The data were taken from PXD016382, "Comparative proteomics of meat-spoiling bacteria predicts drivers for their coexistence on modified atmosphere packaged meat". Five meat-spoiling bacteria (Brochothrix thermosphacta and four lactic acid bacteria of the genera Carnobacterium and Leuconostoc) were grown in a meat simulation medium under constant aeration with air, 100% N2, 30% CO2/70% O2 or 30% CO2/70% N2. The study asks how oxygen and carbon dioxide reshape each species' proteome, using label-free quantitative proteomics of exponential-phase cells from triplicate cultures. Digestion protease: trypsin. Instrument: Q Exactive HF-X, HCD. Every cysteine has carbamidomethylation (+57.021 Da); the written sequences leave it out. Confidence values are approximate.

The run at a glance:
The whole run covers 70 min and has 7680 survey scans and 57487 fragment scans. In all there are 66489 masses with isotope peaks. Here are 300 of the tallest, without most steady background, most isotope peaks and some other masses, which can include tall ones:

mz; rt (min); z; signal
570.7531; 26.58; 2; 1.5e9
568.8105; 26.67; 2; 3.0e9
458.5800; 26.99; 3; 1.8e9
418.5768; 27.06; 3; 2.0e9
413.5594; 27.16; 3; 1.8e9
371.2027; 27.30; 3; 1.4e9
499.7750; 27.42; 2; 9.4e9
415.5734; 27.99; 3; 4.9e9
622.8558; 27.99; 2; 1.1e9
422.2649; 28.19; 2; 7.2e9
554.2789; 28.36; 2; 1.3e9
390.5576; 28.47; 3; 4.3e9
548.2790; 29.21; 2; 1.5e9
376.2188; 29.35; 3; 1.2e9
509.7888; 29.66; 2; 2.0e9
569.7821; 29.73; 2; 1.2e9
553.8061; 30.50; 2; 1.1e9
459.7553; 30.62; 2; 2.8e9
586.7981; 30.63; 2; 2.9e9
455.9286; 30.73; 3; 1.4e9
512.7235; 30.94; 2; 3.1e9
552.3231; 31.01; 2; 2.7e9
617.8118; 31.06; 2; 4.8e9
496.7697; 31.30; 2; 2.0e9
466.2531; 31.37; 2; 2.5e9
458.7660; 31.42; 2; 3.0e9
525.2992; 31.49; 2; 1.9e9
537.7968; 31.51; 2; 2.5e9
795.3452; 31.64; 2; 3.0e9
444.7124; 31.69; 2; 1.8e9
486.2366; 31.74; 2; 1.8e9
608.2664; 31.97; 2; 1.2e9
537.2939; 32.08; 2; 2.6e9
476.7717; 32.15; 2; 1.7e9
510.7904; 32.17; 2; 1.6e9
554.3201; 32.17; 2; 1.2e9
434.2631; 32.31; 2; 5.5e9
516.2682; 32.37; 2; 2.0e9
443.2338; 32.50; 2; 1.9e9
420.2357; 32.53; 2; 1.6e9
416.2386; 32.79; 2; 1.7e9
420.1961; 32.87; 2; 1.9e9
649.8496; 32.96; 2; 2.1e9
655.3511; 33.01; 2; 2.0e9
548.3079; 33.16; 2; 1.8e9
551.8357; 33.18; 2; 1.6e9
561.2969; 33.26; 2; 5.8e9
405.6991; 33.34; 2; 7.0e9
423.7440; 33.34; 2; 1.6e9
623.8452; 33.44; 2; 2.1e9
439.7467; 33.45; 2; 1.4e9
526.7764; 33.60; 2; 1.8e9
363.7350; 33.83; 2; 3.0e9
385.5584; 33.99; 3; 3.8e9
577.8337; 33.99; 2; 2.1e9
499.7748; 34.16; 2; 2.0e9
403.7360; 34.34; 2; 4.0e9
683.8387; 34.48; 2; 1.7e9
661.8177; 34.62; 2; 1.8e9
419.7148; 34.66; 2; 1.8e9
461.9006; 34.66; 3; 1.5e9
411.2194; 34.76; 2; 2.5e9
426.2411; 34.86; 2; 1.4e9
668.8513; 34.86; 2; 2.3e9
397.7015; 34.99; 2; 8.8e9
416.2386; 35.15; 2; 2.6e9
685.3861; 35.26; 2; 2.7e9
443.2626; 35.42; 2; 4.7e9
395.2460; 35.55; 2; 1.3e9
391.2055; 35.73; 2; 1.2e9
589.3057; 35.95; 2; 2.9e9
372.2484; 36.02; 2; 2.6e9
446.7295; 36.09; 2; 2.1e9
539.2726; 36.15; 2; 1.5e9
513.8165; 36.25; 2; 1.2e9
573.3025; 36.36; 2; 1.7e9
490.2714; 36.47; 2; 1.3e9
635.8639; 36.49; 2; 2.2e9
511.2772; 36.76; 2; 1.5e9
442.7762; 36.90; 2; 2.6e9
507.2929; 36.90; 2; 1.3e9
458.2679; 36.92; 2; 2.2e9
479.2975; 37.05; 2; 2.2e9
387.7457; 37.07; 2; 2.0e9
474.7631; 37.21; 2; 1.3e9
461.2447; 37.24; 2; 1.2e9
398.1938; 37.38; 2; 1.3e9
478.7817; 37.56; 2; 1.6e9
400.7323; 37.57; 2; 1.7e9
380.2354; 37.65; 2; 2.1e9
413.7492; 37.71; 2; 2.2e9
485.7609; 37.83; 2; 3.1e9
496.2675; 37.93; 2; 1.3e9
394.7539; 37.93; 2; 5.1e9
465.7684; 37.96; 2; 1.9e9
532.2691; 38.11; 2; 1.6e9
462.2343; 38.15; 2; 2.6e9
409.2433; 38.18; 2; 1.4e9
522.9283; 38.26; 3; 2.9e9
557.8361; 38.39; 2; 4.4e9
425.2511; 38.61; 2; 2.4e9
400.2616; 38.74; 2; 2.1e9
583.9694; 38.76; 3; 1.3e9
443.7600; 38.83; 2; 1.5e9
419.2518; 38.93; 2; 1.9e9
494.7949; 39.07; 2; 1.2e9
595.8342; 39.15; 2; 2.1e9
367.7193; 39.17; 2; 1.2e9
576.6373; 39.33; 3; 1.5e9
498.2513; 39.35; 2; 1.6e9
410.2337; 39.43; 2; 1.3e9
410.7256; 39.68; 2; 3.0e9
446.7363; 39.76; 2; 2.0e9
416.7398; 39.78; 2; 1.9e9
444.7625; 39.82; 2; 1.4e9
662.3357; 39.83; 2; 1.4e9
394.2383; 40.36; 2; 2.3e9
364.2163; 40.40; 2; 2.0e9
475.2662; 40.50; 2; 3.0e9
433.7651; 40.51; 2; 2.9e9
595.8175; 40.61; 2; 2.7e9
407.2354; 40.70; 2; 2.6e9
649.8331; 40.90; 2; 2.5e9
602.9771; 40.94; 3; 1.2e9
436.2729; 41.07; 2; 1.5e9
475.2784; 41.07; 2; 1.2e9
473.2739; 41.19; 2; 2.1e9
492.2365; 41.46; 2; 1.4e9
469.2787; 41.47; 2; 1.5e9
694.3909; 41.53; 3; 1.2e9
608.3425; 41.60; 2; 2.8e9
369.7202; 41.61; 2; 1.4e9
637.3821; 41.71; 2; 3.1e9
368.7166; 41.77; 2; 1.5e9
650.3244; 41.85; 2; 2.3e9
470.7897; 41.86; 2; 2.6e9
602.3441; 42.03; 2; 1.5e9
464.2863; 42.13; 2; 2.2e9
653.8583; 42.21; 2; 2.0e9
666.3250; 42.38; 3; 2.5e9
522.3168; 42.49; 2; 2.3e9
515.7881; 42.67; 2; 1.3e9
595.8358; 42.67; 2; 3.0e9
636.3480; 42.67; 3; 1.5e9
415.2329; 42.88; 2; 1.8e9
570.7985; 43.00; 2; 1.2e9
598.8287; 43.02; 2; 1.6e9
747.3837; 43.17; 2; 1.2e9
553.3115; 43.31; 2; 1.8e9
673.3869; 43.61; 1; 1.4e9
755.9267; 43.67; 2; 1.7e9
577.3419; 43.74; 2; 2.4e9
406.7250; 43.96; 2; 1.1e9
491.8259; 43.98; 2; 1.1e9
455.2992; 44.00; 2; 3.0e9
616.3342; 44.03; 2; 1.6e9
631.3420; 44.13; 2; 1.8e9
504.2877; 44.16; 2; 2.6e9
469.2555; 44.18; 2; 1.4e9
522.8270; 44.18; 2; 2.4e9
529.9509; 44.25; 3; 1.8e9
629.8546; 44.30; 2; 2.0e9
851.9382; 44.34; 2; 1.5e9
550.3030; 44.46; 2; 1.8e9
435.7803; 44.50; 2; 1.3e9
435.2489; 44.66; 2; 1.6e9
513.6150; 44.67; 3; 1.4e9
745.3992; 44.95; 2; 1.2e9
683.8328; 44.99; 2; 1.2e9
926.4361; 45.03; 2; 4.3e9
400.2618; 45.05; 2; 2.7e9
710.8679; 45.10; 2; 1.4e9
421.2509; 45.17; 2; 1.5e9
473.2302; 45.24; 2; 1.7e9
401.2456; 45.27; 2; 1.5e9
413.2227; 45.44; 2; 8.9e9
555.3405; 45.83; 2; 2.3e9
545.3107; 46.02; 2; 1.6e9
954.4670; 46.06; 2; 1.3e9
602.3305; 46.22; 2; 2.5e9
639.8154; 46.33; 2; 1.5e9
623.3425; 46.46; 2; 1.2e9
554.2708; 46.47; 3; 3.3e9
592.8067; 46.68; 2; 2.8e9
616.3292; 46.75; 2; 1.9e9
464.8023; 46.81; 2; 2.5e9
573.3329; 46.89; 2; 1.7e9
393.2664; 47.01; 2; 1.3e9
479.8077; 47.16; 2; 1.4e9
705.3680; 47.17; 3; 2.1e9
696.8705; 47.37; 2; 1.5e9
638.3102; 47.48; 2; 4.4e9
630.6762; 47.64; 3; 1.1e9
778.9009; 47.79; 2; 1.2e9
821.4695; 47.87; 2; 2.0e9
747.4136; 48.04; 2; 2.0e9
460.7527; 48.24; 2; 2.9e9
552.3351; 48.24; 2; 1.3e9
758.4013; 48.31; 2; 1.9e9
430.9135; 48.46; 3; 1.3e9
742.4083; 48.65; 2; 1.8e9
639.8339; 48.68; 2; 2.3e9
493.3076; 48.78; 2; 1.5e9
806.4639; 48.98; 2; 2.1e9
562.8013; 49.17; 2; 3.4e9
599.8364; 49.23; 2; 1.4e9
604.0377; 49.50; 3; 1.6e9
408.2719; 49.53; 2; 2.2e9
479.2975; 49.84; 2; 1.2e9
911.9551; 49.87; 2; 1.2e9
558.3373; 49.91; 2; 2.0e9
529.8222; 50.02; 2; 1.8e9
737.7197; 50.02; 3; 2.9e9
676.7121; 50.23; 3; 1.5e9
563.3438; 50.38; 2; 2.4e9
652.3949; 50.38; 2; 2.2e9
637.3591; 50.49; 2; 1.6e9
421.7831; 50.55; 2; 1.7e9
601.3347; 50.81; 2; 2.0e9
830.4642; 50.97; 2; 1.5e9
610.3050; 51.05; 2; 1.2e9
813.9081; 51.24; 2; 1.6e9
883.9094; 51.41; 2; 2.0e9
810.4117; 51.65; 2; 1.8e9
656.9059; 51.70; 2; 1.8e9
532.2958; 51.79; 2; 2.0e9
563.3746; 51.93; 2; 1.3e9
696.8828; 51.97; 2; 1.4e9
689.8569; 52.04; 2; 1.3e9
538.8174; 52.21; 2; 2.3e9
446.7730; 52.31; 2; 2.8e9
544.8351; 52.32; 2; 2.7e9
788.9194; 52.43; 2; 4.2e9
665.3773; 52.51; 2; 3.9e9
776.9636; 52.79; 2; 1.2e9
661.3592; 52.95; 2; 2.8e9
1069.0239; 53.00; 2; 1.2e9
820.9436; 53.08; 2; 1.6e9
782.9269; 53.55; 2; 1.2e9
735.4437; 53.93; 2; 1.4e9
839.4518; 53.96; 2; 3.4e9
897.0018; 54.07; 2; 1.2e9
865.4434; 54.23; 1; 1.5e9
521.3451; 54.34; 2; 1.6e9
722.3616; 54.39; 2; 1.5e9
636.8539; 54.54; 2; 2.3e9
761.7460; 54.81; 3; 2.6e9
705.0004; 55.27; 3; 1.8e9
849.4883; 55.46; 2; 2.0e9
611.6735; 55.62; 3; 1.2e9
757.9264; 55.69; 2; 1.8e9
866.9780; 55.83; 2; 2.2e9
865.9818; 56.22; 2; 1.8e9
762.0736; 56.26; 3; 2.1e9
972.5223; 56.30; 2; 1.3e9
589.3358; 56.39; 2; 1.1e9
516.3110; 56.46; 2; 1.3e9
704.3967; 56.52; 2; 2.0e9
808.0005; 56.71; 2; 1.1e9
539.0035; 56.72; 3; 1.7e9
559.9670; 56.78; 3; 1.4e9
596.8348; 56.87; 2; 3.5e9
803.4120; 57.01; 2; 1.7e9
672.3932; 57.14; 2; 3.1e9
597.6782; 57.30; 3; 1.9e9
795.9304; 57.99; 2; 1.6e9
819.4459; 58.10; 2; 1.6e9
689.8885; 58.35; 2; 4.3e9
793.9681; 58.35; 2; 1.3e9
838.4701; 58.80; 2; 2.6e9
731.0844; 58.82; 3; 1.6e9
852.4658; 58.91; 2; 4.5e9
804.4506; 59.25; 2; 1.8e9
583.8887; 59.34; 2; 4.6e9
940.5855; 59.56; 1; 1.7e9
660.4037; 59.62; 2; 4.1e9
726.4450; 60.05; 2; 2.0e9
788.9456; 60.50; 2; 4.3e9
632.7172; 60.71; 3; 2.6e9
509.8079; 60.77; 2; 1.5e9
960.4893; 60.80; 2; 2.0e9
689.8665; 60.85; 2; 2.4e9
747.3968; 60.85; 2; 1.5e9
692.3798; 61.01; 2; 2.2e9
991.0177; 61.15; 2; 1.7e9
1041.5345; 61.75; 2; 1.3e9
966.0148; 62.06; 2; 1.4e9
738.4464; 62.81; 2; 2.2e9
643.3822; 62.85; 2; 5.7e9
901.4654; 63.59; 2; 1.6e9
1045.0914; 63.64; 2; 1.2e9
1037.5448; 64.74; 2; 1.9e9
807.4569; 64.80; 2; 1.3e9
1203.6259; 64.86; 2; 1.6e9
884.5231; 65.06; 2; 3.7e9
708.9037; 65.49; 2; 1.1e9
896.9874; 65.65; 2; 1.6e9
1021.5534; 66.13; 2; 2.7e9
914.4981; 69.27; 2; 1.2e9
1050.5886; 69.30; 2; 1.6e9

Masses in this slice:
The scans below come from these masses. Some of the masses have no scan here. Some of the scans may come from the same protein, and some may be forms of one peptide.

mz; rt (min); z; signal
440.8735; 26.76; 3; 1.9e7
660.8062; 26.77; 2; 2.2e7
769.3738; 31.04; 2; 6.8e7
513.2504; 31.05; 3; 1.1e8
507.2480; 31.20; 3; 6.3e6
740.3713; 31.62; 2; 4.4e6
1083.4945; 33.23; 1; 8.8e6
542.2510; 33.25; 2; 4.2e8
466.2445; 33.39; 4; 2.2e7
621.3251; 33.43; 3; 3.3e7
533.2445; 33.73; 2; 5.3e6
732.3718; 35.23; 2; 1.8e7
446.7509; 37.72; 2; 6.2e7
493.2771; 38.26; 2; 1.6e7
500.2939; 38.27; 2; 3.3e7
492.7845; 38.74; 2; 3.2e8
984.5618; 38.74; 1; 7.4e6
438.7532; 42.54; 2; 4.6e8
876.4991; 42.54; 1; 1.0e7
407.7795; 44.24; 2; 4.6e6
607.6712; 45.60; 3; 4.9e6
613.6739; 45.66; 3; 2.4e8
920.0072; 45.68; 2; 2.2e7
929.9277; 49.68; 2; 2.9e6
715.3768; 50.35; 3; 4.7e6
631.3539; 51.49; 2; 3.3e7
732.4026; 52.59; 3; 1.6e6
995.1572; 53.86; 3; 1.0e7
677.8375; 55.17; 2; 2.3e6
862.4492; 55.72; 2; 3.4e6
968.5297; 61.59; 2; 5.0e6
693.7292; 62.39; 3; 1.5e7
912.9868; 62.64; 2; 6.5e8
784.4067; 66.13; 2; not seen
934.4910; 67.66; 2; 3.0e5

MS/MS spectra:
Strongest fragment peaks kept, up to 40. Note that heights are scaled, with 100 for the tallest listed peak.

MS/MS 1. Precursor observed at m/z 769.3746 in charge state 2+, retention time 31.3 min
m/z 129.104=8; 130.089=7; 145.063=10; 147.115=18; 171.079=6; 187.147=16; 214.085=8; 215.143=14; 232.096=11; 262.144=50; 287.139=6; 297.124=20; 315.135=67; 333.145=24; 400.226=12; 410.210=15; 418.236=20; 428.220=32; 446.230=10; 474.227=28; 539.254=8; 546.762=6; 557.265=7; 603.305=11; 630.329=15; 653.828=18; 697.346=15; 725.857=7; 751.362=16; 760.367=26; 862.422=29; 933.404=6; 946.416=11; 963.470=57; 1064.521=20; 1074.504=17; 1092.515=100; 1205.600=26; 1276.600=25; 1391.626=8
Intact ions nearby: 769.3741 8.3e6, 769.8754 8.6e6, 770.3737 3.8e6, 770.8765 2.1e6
Ranked matches:
1. SGSTIETTMRPDDK, almost certain, 99%
Fragment assignments:
y9: 1092.515
b4-H2O: 315.135
y8: 963.470
y2: 262.144
b5-H2O: 428.220
y7: 862.422
y4: 474.227
y10: 1205.600
parent-H2O(2+): 760.367
b12: 1276.600
b4: 333.145
b10: 1064.521
a5: 418.236
y1: 147.115
y11(2+): 653.828
y9-H2O: 1074.504
internal TI-CO: 187.147
y5: 630.329
y12(2+): 697.346
internal TI: 215.143
y10(2+): 603.305
b3: 232.096
b5: 446.230
b2: 145.063
y1-H2O: 129.104
b3-H2O: 214.085
b13: 1391.626
b6-H2O: 557.265
y1-NH3: 130.089
y13(2+): 725.857
y9(2+): 546.762

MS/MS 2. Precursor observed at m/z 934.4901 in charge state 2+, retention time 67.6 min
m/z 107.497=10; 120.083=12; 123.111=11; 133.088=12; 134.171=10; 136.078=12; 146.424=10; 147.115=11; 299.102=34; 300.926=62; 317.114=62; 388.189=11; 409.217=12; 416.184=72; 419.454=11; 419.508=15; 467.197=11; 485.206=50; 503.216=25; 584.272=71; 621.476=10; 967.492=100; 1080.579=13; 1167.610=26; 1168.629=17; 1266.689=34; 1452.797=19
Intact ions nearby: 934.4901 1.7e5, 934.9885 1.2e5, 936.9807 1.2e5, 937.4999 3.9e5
Ranked matches:
1. (+43.01)-GTDVSVVSIPSFNLFDK, highly likely, 90%
Fragment assignments:
y8: 967.492
b4: 416.184
b6-H2O: 584.272
b3: 317.114
b5-H2O: 485.206
b3-H2O: 299.102
y11: 1266.689
y10: 1167.610
b5: 503.216
y13: 1452.797
y9: 1080.579
immonium F: 120.083
y3: 409.217
a4: 388.189
y1: 147.115

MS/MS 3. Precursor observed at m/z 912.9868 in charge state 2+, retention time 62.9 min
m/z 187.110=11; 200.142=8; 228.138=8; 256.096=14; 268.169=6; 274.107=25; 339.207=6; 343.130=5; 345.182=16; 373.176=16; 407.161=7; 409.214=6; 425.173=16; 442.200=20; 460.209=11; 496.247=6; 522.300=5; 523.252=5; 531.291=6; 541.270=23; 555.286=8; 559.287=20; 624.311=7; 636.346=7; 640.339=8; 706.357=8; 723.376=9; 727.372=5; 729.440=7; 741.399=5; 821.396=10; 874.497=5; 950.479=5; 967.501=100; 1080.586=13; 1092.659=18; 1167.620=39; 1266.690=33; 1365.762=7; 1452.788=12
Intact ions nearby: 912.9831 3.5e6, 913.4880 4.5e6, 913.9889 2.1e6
Relative to scan 2, the neutral mass is about 43.01 Da lighter. The peaks in common include that scan's y3, y8, y9, y10, y11 and y13. Shifted by that mass: that scan's b3 to 274.107, b4 to 373.176, b5 to 460.209.
Ranked matches:
1. GTDVSVVSIPSFNLFDK, almost certain, 99%
Fragment assignments:
y8: 967.501
y10: 1167.620
y11: 1266.690
b3: 274.107
b6-H2O: 541.270
b5-H2O: 442.200
b4: 373.176
a4: 345.182
b3-H2O: 256.096
y9: 1080.586
y13: 1452.788
b5: 460.209
internal VS: 187.110
internal NL-CO: 200.142
b7-H2O: 640.339
internal NL: 228.138
y12: 1365.762
y5: 636.346
y3: 409.214
b8-H2O: 727.372
y4: 522.300
y8-NH3: 950.479

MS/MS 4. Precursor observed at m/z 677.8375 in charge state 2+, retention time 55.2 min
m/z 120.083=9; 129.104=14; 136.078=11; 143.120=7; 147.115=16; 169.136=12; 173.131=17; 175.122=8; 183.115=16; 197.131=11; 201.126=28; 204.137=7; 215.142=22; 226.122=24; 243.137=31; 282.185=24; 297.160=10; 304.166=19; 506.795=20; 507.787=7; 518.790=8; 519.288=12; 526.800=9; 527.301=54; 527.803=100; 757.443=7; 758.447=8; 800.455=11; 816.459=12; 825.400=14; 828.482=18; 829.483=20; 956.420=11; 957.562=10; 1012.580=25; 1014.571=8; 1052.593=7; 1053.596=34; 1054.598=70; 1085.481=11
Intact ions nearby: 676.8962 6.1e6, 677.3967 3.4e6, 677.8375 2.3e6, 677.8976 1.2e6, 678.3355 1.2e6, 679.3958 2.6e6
Ranked matches:
1. VGIEMGSSFGWGK, highly likely, 90%
Fragment assignments:
y1: 147.115
y8: 825.400
a2: 129.104
y10: 1085.481
immonium F: 120.083
y2: 204.137

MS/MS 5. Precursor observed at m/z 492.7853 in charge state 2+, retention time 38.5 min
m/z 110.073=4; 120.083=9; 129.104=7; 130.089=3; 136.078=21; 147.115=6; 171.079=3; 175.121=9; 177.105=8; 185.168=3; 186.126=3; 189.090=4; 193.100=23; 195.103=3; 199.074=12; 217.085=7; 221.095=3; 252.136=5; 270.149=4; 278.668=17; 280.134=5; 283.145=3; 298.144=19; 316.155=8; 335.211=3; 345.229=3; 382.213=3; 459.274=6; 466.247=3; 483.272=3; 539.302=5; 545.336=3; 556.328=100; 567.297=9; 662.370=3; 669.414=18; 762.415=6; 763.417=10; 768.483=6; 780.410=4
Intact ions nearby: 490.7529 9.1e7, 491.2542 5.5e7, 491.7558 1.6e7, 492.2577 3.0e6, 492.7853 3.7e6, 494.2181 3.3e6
Ranked matches:
1. ESVLPNAVR, almost certain, 99%
Fragment assignments:
y5: 556.328
b3-H2O: 298.144
y6: 669.414
y5(2+): 278.668
b2-H2O: 199.074
y1: 175.121
b3: 316.155
b2: 217.085
y7: 768.483
y4: 459.274
y5-NH3: 539.302
a2: 189.090
y6(2+): 335.211
y3: 345.229
internal PNAV: 382.213
internal PNA: 283.145

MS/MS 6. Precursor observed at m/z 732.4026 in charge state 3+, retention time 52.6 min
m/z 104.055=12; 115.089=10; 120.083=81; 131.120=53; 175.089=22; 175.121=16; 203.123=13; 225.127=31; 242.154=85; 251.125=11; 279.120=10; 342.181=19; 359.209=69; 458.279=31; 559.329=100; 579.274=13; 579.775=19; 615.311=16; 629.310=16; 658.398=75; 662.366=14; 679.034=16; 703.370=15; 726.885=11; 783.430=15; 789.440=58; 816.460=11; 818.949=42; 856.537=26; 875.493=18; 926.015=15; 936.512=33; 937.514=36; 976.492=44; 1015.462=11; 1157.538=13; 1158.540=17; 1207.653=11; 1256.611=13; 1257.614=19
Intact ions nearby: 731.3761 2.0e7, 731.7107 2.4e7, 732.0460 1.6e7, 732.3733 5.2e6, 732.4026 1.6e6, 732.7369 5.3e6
Ranked matches:
1. AAW(+15.99)TIALESQDHPTALVLSR, about even, 40%
Fragment assignments:
y15(2+): 818.949
y8: 856.537
y16(2+): 875.493
y1: 175.121
y14(2+): 783.430
y17(2+): 926.015
y12(2+): 662.366
y13(2+): 726.885
a2: 115.089

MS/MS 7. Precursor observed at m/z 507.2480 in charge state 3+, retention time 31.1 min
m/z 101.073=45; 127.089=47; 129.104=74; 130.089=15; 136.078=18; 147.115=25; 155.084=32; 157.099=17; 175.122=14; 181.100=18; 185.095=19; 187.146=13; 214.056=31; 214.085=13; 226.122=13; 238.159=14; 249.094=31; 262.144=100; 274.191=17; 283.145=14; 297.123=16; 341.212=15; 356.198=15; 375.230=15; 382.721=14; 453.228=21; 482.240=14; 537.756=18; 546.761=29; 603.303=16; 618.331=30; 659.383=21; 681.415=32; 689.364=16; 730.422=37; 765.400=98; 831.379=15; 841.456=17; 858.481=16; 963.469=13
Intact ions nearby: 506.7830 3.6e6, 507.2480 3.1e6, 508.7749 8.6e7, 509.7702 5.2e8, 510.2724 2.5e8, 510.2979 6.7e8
Ranked matches:
1. SGST(-18.01)IETTMRPDDK, less likely, 20%
2. SGS(-18.01)TIETTMRPDDK, less likely, 10%
3. S(-18.01)GSTIETTMRPDDK, less likely, 10%
Fragment assignments, assuming the first:
y2: 262.144
y1-H2O: 129.104
y9(2+): 546.761
y1: 147.115
y9-H2O(2+): 537.756
b4-H2O: 297.123
y10(2+): 603.303
y1-NH3: 130.089
y8(2+): 482.240
b3-H2O: 214.085
y8: 963.469

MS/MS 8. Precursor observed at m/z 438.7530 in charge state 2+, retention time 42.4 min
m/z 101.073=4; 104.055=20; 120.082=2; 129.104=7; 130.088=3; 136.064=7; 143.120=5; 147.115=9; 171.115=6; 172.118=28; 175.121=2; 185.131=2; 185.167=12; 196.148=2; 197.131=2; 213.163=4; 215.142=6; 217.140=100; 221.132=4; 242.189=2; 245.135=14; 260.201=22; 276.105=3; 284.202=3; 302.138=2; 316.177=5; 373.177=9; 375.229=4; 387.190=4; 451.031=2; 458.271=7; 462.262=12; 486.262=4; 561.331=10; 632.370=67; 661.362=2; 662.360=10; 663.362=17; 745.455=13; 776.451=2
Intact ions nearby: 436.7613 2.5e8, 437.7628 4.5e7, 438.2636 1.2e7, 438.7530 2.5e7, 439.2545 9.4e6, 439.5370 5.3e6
Ranked matches:
1. MIAVSDLK, almost certain, 99%
Fragment assignments:
a2: 217.140
y6: 632.370
y2: 260.201
immonium M: 104.055
b2: 245.135
y7: 745.455
y4: 462.262
y5: 561.331
internal AVSD: 373.177
y1: 147.115
y1-H2O: 129.104
internal AV: 171.115
b3: 316.177
internal AV-CO: 143.120
y3: 375.229
internal IAV: 284.202
y1-NH3: 130.088
internal VSD: 302.138
internal IA: 185.131
y2-H2O: 242.189

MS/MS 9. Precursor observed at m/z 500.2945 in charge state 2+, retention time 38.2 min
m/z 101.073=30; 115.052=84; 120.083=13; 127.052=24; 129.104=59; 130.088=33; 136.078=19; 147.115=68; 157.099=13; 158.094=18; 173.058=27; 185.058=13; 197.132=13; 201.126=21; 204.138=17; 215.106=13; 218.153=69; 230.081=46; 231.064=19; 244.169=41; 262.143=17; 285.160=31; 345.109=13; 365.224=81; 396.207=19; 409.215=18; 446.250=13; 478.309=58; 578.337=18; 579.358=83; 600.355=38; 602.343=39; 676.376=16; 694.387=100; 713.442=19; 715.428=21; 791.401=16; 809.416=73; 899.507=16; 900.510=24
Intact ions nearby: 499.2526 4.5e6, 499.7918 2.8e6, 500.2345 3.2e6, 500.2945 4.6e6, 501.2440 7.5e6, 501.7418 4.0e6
Ranked matches:
1. VGQIGVMAPK, almost certain, 99%
Fragment assignments:
y1: 147.115
a2: 129.104
y2: 244.169
y6: 602.343
y1-NH3: 130.088
b3: 285.160
immonium Q: 101.073
y9: 900.510
y7: 715.428
y4: 446.250
b2: 157.099

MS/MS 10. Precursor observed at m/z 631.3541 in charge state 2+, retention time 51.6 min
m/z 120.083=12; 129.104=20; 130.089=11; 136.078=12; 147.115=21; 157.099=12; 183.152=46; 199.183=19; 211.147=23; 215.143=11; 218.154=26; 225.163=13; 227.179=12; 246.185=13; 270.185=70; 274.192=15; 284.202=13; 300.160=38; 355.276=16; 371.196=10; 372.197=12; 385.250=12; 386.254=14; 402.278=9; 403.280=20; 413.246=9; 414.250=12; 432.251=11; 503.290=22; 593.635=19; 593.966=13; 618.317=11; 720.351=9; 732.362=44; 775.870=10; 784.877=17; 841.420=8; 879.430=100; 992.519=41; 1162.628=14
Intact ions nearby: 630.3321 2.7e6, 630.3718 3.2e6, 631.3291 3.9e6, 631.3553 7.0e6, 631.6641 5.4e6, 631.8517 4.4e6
Ranked matches:
1. VGLLFNDAGEVK, almost certain, 99%
Fragment assignments:
y8: 879.430
b3: 270.185
y7: 732.362
y9: 992.519
y5: 503.290
y1: 147.115
a2: 129.104
internal LL-CO: 199.183
y11: 1162.628
internal GLL: 284.202
y2: 246.185
b2: 157.099
immonium F: 120.083
internal LL: 227.179
y6: 618.317
y4: 432.251
y1-NH3: 130.089

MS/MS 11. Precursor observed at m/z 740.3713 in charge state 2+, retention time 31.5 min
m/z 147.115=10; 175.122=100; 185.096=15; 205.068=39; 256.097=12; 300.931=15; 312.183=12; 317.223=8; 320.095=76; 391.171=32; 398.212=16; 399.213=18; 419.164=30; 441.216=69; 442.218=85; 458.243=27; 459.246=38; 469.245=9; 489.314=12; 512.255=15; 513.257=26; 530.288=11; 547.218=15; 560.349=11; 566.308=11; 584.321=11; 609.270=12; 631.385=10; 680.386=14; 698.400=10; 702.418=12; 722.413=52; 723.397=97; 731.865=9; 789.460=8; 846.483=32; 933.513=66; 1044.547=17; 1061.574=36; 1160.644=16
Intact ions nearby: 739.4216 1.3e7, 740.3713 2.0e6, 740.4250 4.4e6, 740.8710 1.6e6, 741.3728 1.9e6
Ranked matches:
1. M(+15.99)GDVQSGSAAATAGIK, almost certain, 99%
Fragment assignments:
b3: 320.095
y11: 933.513
b2: 205.068
y12: 1061.574
a4: 391.171
y10: 846.483
b4: 419.164
y12-NH3: 1044.547
y13: 1160.644
b3-CH4SO: 256.097
y8: 702.418
y5: 489.314
y6: 560.349
y1: 147.115
y7: 631.385
parent-NH3(2+): 731.865
y3: 317.223
y9: 789.460

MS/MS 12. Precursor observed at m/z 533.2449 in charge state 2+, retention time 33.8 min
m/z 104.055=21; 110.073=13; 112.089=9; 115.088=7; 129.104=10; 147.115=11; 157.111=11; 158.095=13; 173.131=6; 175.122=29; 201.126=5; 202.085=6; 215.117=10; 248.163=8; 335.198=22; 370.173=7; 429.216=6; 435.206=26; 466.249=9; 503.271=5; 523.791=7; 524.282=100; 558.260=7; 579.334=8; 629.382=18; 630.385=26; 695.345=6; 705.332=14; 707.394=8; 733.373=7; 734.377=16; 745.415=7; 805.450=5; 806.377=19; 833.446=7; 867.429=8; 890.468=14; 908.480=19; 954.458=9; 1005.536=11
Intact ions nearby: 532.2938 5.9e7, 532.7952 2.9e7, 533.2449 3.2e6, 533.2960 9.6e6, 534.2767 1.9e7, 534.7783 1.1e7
Ranked matches:
1. AGMTFEQD(-18.01)GK, less likely, 35%
Fragment assignments:
immonium M: 104.055
y7: 806.377
y6: 705.332
y1: 147.115
y1-H2O: 129.104
y5: 558.260
y4: 429.216

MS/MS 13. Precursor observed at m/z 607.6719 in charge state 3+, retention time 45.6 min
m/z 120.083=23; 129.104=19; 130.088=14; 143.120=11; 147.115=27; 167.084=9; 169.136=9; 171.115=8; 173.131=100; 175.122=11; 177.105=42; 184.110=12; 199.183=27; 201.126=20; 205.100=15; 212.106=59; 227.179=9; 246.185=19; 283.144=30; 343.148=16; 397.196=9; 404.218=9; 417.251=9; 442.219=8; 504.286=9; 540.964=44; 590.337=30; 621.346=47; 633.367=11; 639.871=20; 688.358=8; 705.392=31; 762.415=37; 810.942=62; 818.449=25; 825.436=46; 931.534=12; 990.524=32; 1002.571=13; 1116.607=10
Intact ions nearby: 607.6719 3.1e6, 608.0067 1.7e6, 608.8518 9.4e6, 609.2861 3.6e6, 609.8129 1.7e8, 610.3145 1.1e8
Ranked matches:
1. SIPNMVVIRPAD(-18.01)GNEVK, less likely, 25%
2. SIPNMVVIRPADGNE(-18.01)VK, less likely, 15%
Fragment assignments, assuming the first:
a2: 173.131
y15(2+): 810.942
y15(3+): 540.964
y14(2+): 762.415
y13(2+): 705.392
y11(2+): 590.337
y1: 147.115
y12(2+): 639.871
b2: 201.126
y2: 246.185
y1-H2O: 129.104
internal PNM: 343.148
y1-NH3: 130.088
internal PNMV: 442.219

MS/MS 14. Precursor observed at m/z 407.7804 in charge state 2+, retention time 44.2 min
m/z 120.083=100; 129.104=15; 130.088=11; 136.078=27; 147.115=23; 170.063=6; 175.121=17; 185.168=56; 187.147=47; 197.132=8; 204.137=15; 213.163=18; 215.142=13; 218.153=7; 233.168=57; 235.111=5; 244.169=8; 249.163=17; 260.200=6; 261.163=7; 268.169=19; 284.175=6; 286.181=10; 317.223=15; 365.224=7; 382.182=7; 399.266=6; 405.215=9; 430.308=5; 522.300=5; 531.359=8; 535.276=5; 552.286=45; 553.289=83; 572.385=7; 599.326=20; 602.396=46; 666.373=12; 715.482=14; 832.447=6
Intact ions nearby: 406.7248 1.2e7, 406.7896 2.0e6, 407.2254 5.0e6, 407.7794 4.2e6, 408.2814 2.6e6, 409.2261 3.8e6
Ranked matches:
1. VLATLIGK, almost certain, 99%
Fragment assignments:
a2: 185.168
y6: 602.396
y1: 147.115
internal LAT-H2O: 268.169
b2: 213.163
y2: 204.137
y3: 317.223
y1-H2O: 129.104
y7: 715.482
y1-NH3: 130.088
internal LAT: 286.181
y5: 531.359
parent-NH3(2+): 399.266
y4: 430.308

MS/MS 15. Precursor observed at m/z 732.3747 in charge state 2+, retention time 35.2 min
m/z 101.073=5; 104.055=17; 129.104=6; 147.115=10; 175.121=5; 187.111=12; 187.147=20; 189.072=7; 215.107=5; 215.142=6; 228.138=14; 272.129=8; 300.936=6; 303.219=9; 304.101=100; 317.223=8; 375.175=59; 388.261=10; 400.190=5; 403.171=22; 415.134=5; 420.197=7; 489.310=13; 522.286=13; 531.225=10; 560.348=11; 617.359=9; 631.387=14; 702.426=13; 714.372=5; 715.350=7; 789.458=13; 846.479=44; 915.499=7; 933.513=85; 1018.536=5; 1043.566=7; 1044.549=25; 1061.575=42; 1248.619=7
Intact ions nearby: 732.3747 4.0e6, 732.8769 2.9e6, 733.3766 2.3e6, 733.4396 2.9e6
Against scan 11, this peptide measures about 15.99 Da lighter. The peaks in common include scan 11's y5, y6, y7, y8, y9, y10, y11 and y12. Shifted by that mass: that scan's b2 to 189.072, b3 to 304.101, b4 to 403.171.
Ranked matches:
1. MGDVQSGSAAATAGIK, almost certain, 99%
Fragment assignments:
b3: 304.101
y11: 933.513
a4: 375.175
y10: 846.479
y12: 1061.575
y12-NH3: 1044.549
b4: 403.171
immonium M: 104.055
internal VQ: 228.138
y7: 631.387
y5: 489.310
y9: 789.458
y8: 702.426
y12-H2O(2+): 522.286
internal DV-CO: 187.111
y6: 560.348
y1: 147.115
y4: 388.261
internal GDV: 272.129
y3: 317.223
b2: 189.072
y12-H2O: 1043.566
y11-H2O: 915.499
y1-H2O: 129.104
internal GDVQ: 400.190
immonium Q: 101.073
internal DV: 215.107

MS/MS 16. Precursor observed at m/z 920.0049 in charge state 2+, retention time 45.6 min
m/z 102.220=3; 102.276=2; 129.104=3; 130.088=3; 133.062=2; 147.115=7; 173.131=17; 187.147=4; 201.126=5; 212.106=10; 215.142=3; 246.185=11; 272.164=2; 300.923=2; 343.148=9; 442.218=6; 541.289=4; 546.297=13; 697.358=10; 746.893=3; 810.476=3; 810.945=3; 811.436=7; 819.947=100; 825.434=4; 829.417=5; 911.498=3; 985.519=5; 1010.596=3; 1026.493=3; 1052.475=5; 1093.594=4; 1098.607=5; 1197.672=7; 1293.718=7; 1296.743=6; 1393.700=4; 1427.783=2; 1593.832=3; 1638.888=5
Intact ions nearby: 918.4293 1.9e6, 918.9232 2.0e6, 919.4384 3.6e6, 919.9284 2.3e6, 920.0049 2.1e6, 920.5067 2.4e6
Ranked matches:
1. SIPNMVVIRPADGNEVK, almost certain, 99%
Fragment assignments:
y15(2+): 819.947
a2: 173.131
y5: 546.297
y2: 246.185
internal PN: 212.106
internal PNM: 343.148
y11: 1197.672
y1: 147.115
y15-NH3(2+): 811.436
b12: 1293.718
internal PNMV: 442.218
y12: 1296.743
y15: 1638.888
y8: 829.417
y10: 1098.607
b2: 201.126
y9: 985.519
y10-NH3(2+): 541.289
b9: 1010.596
y1-H2O: 129.104
b15: 1593.832
y15-H2O(2+): 810.945
parent-NH3(2+): 911.498
y1-NH3: 130.088
y13: 1427.783

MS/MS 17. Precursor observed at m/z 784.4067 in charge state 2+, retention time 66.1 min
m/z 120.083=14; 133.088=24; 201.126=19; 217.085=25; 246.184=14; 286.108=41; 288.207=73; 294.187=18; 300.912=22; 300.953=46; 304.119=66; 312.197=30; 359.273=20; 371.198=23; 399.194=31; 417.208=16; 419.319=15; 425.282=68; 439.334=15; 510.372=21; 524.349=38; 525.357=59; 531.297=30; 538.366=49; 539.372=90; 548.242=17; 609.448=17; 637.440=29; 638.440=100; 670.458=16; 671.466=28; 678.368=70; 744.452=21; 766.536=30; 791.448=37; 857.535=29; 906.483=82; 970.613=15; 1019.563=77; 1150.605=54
Ranked matches:
1. TDSLMLDIFGADLR as its M+1 isotope, almost certain, 99%
Fragment assignments:
y8: 906.483
y9: 1019.563
y2: 288.207
y6: 678.368
b3: 304.119
y10: 1150.605
b3-H2O: 286.108
y7: 791.448
b4-H2O: 399.194
y5: 531.297
b2: 217.085
internal SL: 201.126
b5: 548.242
b4: 417.208
immonium F: 120.083

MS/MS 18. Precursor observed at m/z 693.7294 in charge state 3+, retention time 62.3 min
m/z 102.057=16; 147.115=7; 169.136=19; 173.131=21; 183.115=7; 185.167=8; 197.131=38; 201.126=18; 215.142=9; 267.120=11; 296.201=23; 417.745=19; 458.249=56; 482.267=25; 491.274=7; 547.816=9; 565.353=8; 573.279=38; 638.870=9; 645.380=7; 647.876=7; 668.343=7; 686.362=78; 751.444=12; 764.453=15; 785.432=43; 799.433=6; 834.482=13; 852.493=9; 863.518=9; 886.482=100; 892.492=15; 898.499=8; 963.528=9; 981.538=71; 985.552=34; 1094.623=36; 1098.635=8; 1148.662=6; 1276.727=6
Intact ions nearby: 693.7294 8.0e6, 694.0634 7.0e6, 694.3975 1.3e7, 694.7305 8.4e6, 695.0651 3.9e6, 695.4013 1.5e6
Ranked matches: not identified

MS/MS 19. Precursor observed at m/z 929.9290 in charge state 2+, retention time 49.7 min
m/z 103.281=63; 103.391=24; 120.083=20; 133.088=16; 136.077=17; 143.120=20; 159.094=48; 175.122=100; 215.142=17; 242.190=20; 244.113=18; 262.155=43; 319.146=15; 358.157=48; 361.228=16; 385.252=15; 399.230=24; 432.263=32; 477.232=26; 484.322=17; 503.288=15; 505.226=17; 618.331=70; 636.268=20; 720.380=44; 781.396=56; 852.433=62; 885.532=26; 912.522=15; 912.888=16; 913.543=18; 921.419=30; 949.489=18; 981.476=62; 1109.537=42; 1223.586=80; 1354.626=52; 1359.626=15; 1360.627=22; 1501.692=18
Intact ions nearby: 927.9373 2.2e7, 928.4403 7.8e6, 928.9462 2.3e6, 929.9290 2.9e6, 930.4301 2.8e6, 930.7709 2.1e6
Ranked matches:
1. WGNFMNQEAYGEAVSR, almost certain, 99%
Fragment assignments:
y1: 175.122
y11: 1223.586
y6: 618.331
y8: 852.433
y9: 981.476
y7: 781.396
y12: 1354.626
immonium W: 159.094
b3: 358.157
y2: 262.155
y10: 1109.537
y4: 432.263
parent-NH3(2+): 921.419
a4: 477.232
b5: 636.268
immonium F: 120.083
y13: 1501.692
b2: 244.113
b4: 505.226
immonium Y: 136.077
y3: 361.228
internal GNF: 319.146

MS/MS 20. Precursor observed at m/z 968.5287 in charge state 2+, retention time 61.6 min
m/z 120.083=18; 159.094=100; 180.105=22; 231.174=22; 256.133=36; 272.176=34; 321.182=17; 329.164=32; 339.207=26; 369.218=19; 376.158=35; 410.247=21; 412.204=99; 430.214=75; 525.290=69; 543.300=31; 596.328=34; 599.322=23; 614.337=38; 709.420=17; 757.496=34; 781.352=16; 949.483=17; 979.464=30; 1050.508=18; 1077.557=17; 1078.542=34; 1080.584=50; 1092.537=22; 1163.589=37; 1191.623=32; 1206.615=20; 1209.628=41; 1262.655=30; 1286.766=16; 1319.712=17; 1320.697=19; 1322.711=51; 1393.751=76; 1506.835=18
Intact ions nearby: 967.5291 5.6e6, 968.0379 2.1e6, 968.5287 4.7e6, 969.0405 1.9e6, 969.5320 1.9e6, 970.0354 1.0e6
Ranked matches:
1. AAWTIALESQDHPTALVL, highly likely, 90%
Fragment assignments:
immonium W: 159.094
b4-H2O: 412.204
y13: 1393.751
b4: 430.214
b5-H2O: 525.290
y12: 1322.711
y10: 1080.584
y11: 1209.628
b6: 614.337
b6-H2O: 596.328
y11-H2O: 1191.623
b3: 329.164
b5: 543.300
y2: 231.174
y14: 1506.835

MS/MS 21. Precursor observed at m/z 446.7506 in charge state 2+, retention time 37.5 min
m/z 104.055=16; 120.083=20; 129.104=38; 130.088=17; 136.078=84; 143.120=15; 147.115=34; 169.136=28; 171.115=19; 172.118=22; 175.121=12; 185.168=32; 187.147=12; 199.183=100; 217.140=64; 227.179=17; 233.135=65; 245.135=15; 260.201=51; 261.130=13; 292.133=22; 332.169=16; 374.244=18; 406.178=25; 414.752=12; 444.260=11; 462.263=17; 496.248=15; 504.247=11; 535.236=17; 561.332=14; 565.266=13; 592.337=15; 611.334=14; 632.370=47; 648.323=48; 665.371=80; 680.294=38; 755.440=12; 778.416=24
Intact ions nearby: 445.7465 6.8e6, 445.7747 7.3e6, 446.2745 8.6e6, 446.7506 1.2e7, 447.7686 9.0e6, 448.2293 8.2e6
Compared with scan 8, the neutral mass is about 16.00 Da heavier. Recurring here: scan 8's y1, y2, y4, y5 and y6. Shifted by that mass: that scan's b2 to 261.130, b3 to 332.169.
Ranked matches:
1. M(+15.99)IAVSDLK, almost certain, 99%
Fragment assignments:
a2: 233.135
y2: 260.201
y6: 632.370
y1-H2O: 129.104
y1: 147.115
y1-NH3: 130.088
y4: 462.263
b3: 332.169
immonium M: 104.055
y5: 561.332
b2: 261.130
parent-CH4SO(2+): 414.752

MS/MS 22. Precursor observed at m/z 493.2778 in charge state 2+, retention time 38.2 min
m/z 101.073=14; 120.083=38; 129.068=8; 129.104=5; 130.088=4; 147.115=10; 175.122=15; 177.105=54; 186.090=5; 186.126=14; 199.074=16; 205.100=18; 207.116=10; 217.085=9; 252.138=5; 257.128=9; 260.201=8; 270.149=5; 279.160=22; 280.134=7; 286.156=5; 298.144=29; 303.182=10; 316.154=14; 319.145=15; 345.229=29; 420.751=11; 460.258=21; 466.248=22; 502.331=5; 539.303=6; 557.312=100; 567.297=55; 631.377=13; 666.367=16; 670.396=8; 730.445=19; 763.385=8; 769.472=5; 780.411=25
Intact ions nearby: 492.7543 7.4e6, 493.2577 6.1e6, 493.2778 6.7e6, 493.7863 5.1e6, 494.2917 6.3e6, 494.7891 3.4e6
Compared with scan 5, this peptide measures about 0.99 Da heavier. The peaks in common include that scan's b2, b3, y1 and y3. Moved by the same mass, divided by the ion's charge: that scan's y4 to 460.258, y5 to 557.312, y5(2+) to 279.160, y6 to 670.396, y7 to 769.472.
Ranked matches:
1. ESVLPN(+0.98)AVR, almost certain, 99%
Fragment assignments:
y5: 557.312
b3-H2O: 298.144
y3: 345.229
y5(2+): 279.160
y4: 460.258
b2-H2O: 199.074
y1: 175.122
b3: 316.154
b2: 217.085
y6: 670.396
y7: 769.472

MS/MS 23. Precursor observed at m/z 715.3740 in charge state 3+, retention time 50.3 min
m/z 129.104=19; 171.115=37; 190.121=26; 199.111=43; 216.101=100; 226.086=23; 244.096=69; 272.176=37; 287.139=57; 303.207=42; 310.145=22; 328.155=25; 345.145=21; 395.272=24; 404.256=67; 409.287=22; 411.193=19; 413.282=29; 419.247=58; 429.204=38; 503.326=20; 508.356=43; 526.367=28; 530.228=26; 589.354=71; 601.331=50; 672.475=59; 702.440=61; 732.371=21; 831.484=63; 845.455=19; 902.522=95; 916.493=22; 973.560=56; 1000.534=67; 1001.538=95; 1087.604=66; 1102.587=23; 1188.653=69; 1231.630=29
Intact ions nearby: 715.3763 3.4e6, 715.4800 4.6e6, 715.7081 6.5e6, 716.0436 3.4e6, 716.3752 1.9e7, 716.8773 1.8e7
Ranked matches:
1. TNAIEDEKVEVALMPEVEK, highly likely, 90%
Fragment assignments:
b2: 216.101
b3: 287.139
y5: 601.331
y8: 916.493
y6: 732.371
y1-H2O: 129.104
y7: 845.455

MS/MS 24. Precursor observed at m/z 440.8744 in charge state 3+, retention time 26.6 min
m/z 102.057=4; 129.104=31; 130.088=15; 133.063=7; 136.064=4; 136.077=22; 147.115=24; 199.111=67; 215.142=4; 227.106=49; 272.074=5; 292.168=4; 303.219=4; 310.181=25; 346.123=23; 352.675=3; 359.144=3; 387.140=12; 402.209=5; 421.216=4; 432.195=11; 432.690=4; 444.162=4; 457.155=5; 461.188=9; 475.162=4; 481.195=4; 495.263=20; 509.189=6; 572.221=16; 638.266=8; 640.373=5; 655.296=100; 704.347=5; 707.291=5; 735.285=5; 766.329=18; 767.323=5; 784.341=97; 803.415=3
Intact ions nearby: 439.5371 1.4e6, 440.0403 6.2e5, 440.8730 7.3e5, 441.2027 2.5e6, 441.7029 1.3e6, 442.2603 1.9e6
Ranked matches:
1. DCEIVDGNDKR, highly likely, 90%
Fragment assignments:
y7(2+): 402.209
y2: 303.219
y6(2+): 352.675
y7: 803.415

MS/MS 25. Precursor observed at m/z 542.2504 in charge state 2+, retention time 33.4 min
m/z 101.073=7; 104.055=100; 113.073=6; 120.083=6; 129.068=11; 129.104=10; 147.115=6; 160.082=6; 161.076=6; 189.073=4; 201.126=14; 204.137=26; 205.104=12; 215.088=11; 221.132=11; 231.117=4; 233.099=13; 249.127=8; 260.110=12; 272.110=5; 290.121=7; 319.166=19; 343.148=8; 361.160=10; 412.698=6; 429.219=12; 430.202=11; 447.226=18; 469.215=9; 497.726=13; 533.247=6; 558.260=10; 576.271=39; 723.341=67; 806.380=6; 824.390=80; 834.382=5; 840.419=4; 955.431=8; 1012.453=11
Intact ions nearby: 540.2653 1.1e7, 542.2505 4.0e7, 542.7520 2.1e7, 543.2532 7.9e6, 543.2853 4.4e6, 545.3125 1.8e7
Ranked matches:
1. AGMTFEQDGK, almost certain, 99%
Fragment assignments:
immonium M: 104.055
y7: 824.390
y6: 723.341
y5: 576.271
y2: 204.137
y3: 319.166
y4: 447.226
internal MT: 233.099
y9-H2O(2+): 497.726
b3: 260.110
y4-H2O: 429.219
internal MT-CO: 205.104
internal MT-H2O: 215.088
internal TF-CO: 221.132
b2: 129.068
y9: 1012.453
y4-NH3: 430.202
y5-H2O: 558.260
b4: 361.160
y1-H2O: 129.104
y8-H2O(2+): 469.215
b4-H2O: 343.148
y8: 955.431
internal TF: 249.127
internal GMT: 290.121
a2: 101.073
parent-H2O(2+): 533.247
y7-H2O: 806.380
y7(2+): 412.698
immonium F: 120.083
internal GM-CO: 161.076
y1: 147.115
internal GMT-H2O: 272.110
internal TF-H2O: 231.117
internal GM: 189.073

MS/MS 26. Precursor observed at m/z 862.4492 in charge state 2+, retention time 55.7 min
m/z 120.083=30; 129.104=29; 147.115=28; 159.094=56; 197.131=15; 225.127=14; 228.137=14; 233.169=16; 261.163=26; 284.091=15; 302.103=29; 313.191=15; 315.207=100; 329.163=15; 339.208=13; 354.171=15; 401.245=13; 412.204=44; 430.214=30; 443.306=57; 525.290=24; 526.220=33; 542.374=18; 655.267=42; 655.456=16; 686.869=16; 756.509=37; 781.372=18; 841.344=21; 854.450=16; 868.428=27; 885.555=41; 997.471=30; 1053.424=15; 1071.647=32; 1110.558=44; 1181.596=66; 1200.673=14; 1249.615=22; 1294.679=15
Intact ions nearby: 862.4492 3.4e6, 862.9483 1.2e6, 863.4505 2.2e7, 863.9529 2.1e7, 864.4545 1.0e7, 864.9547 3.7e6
Against scan 20, this peptide measures about 212.16 Da lighter. Shared peaks include that scan's b3 and b4. Shifted by that mass: that scan's y10 to 868.428 (y8 here), y11 to 997.471 (y9 here), y12 to 1110.558 (y10 here), y13 to 1181.596 (y11 here), y14 to 1294.679 (y12 here).
Ranked matches:
1. AAWTIALESQDHPTAL, almost certain, 99%
Fragment assignments:
y11: 1181.596
immonium W: 159.094
y10: 1110.558
b4-H2O: 412.204
y9: 997.471
b4: 430.214
y8: 868.428
b5-H2O: 525.290
y12: 1294.679
b3: 329.163
y4: 401.245

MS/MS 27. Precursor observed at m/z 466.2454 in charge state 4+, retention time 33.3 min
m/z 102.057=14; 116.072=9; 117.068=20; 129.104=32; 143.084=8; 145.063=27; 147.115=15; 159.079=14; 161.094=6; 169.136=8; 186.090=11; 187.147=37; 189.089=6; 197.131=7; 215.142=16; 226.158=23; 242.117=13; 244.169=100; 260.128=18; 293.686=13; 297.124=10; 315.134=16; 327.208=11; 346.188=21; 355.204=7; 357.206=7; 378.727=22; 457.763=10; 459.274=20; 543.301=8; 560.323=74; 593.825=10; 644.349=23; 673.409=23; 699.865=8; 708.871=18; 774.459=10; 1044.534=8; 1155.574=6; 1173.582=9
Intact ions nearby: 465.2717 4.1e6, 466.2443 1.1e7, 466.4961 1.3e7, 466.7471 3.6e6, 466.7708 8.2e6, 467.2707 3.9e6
Compared with scan 1, this peptide measures about 324.22 Da heavier. Recurring here: that scan's b2 and y1. Moved by the same mass, divided by the ion's charge: scan 1's y9(2+) to 708.871 (y12(2+) here).
Ranked matches:
1. SGSTIETTMRPDDKVPK, almost certain, 99%
Fragment assignments:
y2: 244.169
y1-H2O: 129.104
b2: 145.063
y11(2+): 644.349
y2-H2O: 226.158
a2: 117.068
y12(2+): 708.871
b4-H2O: 315.134
y1: 147.115
immonium E: 102.057
y5(2+): 293.686
y10(2+): 593.825
y12-H2O(2+): 699.865
y9(2+): 543.301
Likely co-fragmented peptide: TGTITLGNR (2+, m/z 466.77): b2 159.079, b3 260.128, y3 346.188, y4 459.274, y5 560.323, y6 673.409, y7 774.459

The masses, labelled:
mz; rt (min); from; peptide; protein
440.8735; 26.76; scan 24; DCEIVDGNDKR; rseP
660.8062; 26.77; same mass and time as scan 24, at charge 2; DCEIVDGNDKR; rseP
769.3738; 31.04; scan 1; SGSTIETTMRPDDK; efp
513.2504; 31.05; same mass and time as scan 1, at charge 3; SGSTIETTMRPDDK; efp
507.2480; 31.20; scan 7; SGST(-18.01)IETTMRPDDK (only a guess); efp, if the peptide is right
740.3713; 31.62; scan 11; M(+15.99)GDVQSGSAAATAGIK; rseP
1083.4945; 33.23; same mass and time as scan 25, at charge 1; AGMTFEQDGK; efp
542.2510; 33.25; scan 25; AGMTFEQDGK; efp
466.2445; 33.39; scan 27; SGSTIETTMRPDDKVPK; efp
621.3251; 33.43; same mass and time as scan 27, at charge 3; SGSTIETTMRPDDKVPK; efp
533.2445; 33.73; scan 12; AGMTFEQD(-18.01)GK (only a guess); efp, if the peptide is right
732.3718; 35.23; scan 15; MGDVQSGSAAATAGIK; rseP
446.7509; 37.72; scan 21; M(+15.99)IAVSDLK; efp
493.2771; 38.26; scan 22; ESVLPN(+0.98)AVR; tkt
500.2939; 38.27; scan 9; VGQIGVMAPK; rseP
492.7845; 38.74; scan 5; ESVLPNAVR; tkt
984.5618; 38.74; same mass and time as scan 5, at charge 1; ESVLPNAVR; tkt
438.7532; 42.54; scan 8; MIAVSDLK; efp
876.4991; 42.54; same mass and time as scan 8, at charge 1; MIAVSDLK; efp
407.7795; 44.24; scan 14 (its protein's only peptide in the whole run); VLATLIGK; Iron ABC transporter permease (A0A1D2KSF7) (rests on one peptide)
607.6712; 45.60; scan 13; SIPNMVVIRPAD(-18.01)GNEVK (only a guess); tkt, if the peptide is right
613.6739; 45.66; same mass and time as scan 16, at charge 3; SIPNMVVIRPADGNEVK; tkt
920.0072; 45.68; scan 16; SIPNMVVIRPADGNEVK; tkt
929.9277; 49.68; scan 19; WGNFMNQEAYGEAVSR; lgt
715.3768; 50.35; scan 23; TNAIEDEKVEVALMPEVEK; Secreted cell wall DL-endopeptidase (A0A1D2KLN8)
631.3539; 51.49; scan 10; VGLLFNDAGEVK; rseP
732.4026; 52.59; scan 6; AAW(+15.99)TIALESQDHPTALVLSR (only a guess); tkt, if the peptide is right
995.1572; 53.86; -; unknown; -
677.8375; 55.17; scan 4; VGIEMGSSFGWGK; tkt
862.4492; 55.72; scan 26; AAWTIALESQDHPTAL; tkt
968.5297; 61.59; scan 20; AAWTIALESQDHPTALVL; tkt
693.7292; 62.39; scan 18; unknown; -
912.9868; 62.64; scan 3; GTDVSVVSIPSFNLFDK; tkt
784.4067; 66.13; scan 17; TDSLMLDIFGADLR as its M+1 isotope; lgt
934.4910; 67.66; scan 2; (+43.01)-GTDVSVVSIPSFNLFDK; tkt

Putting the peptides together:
- Scans 1, 8, 21, 25 and 27: 4 peptides of Elongation factor P (efp, A0A1D2LCJ3). These scans cover residues 1-18 and 46-62 of its 187 residues. Scans 7 and 12 may belong here too.
- Scans 2, 3, 4, 5, 16, 20, 22 and 26: 6 peptides of Transketolase (tkt, A0A1D2K664). These scans cover residues 483-517, 576-592, 599-607 and 610-622 of its 663 residues. Scans 6 and 13 may belong here too.
- Scans 9, 10, 11, 15 and 24: 4 peptides of Zinc metalloprotease (rseP, A0A2X0S747). These scans cover residues 83-94, 143-153, 206-221 and 279-288 of its 422 residues.
- Scans 17 and 19: 2 peptides of Phosphatidylglycerol--prolipoprotein diacylglyceryl transferase (lgt, A0A2X0QNQ8). These scans cover residues 135-150 and 225-238 of its 273 residues.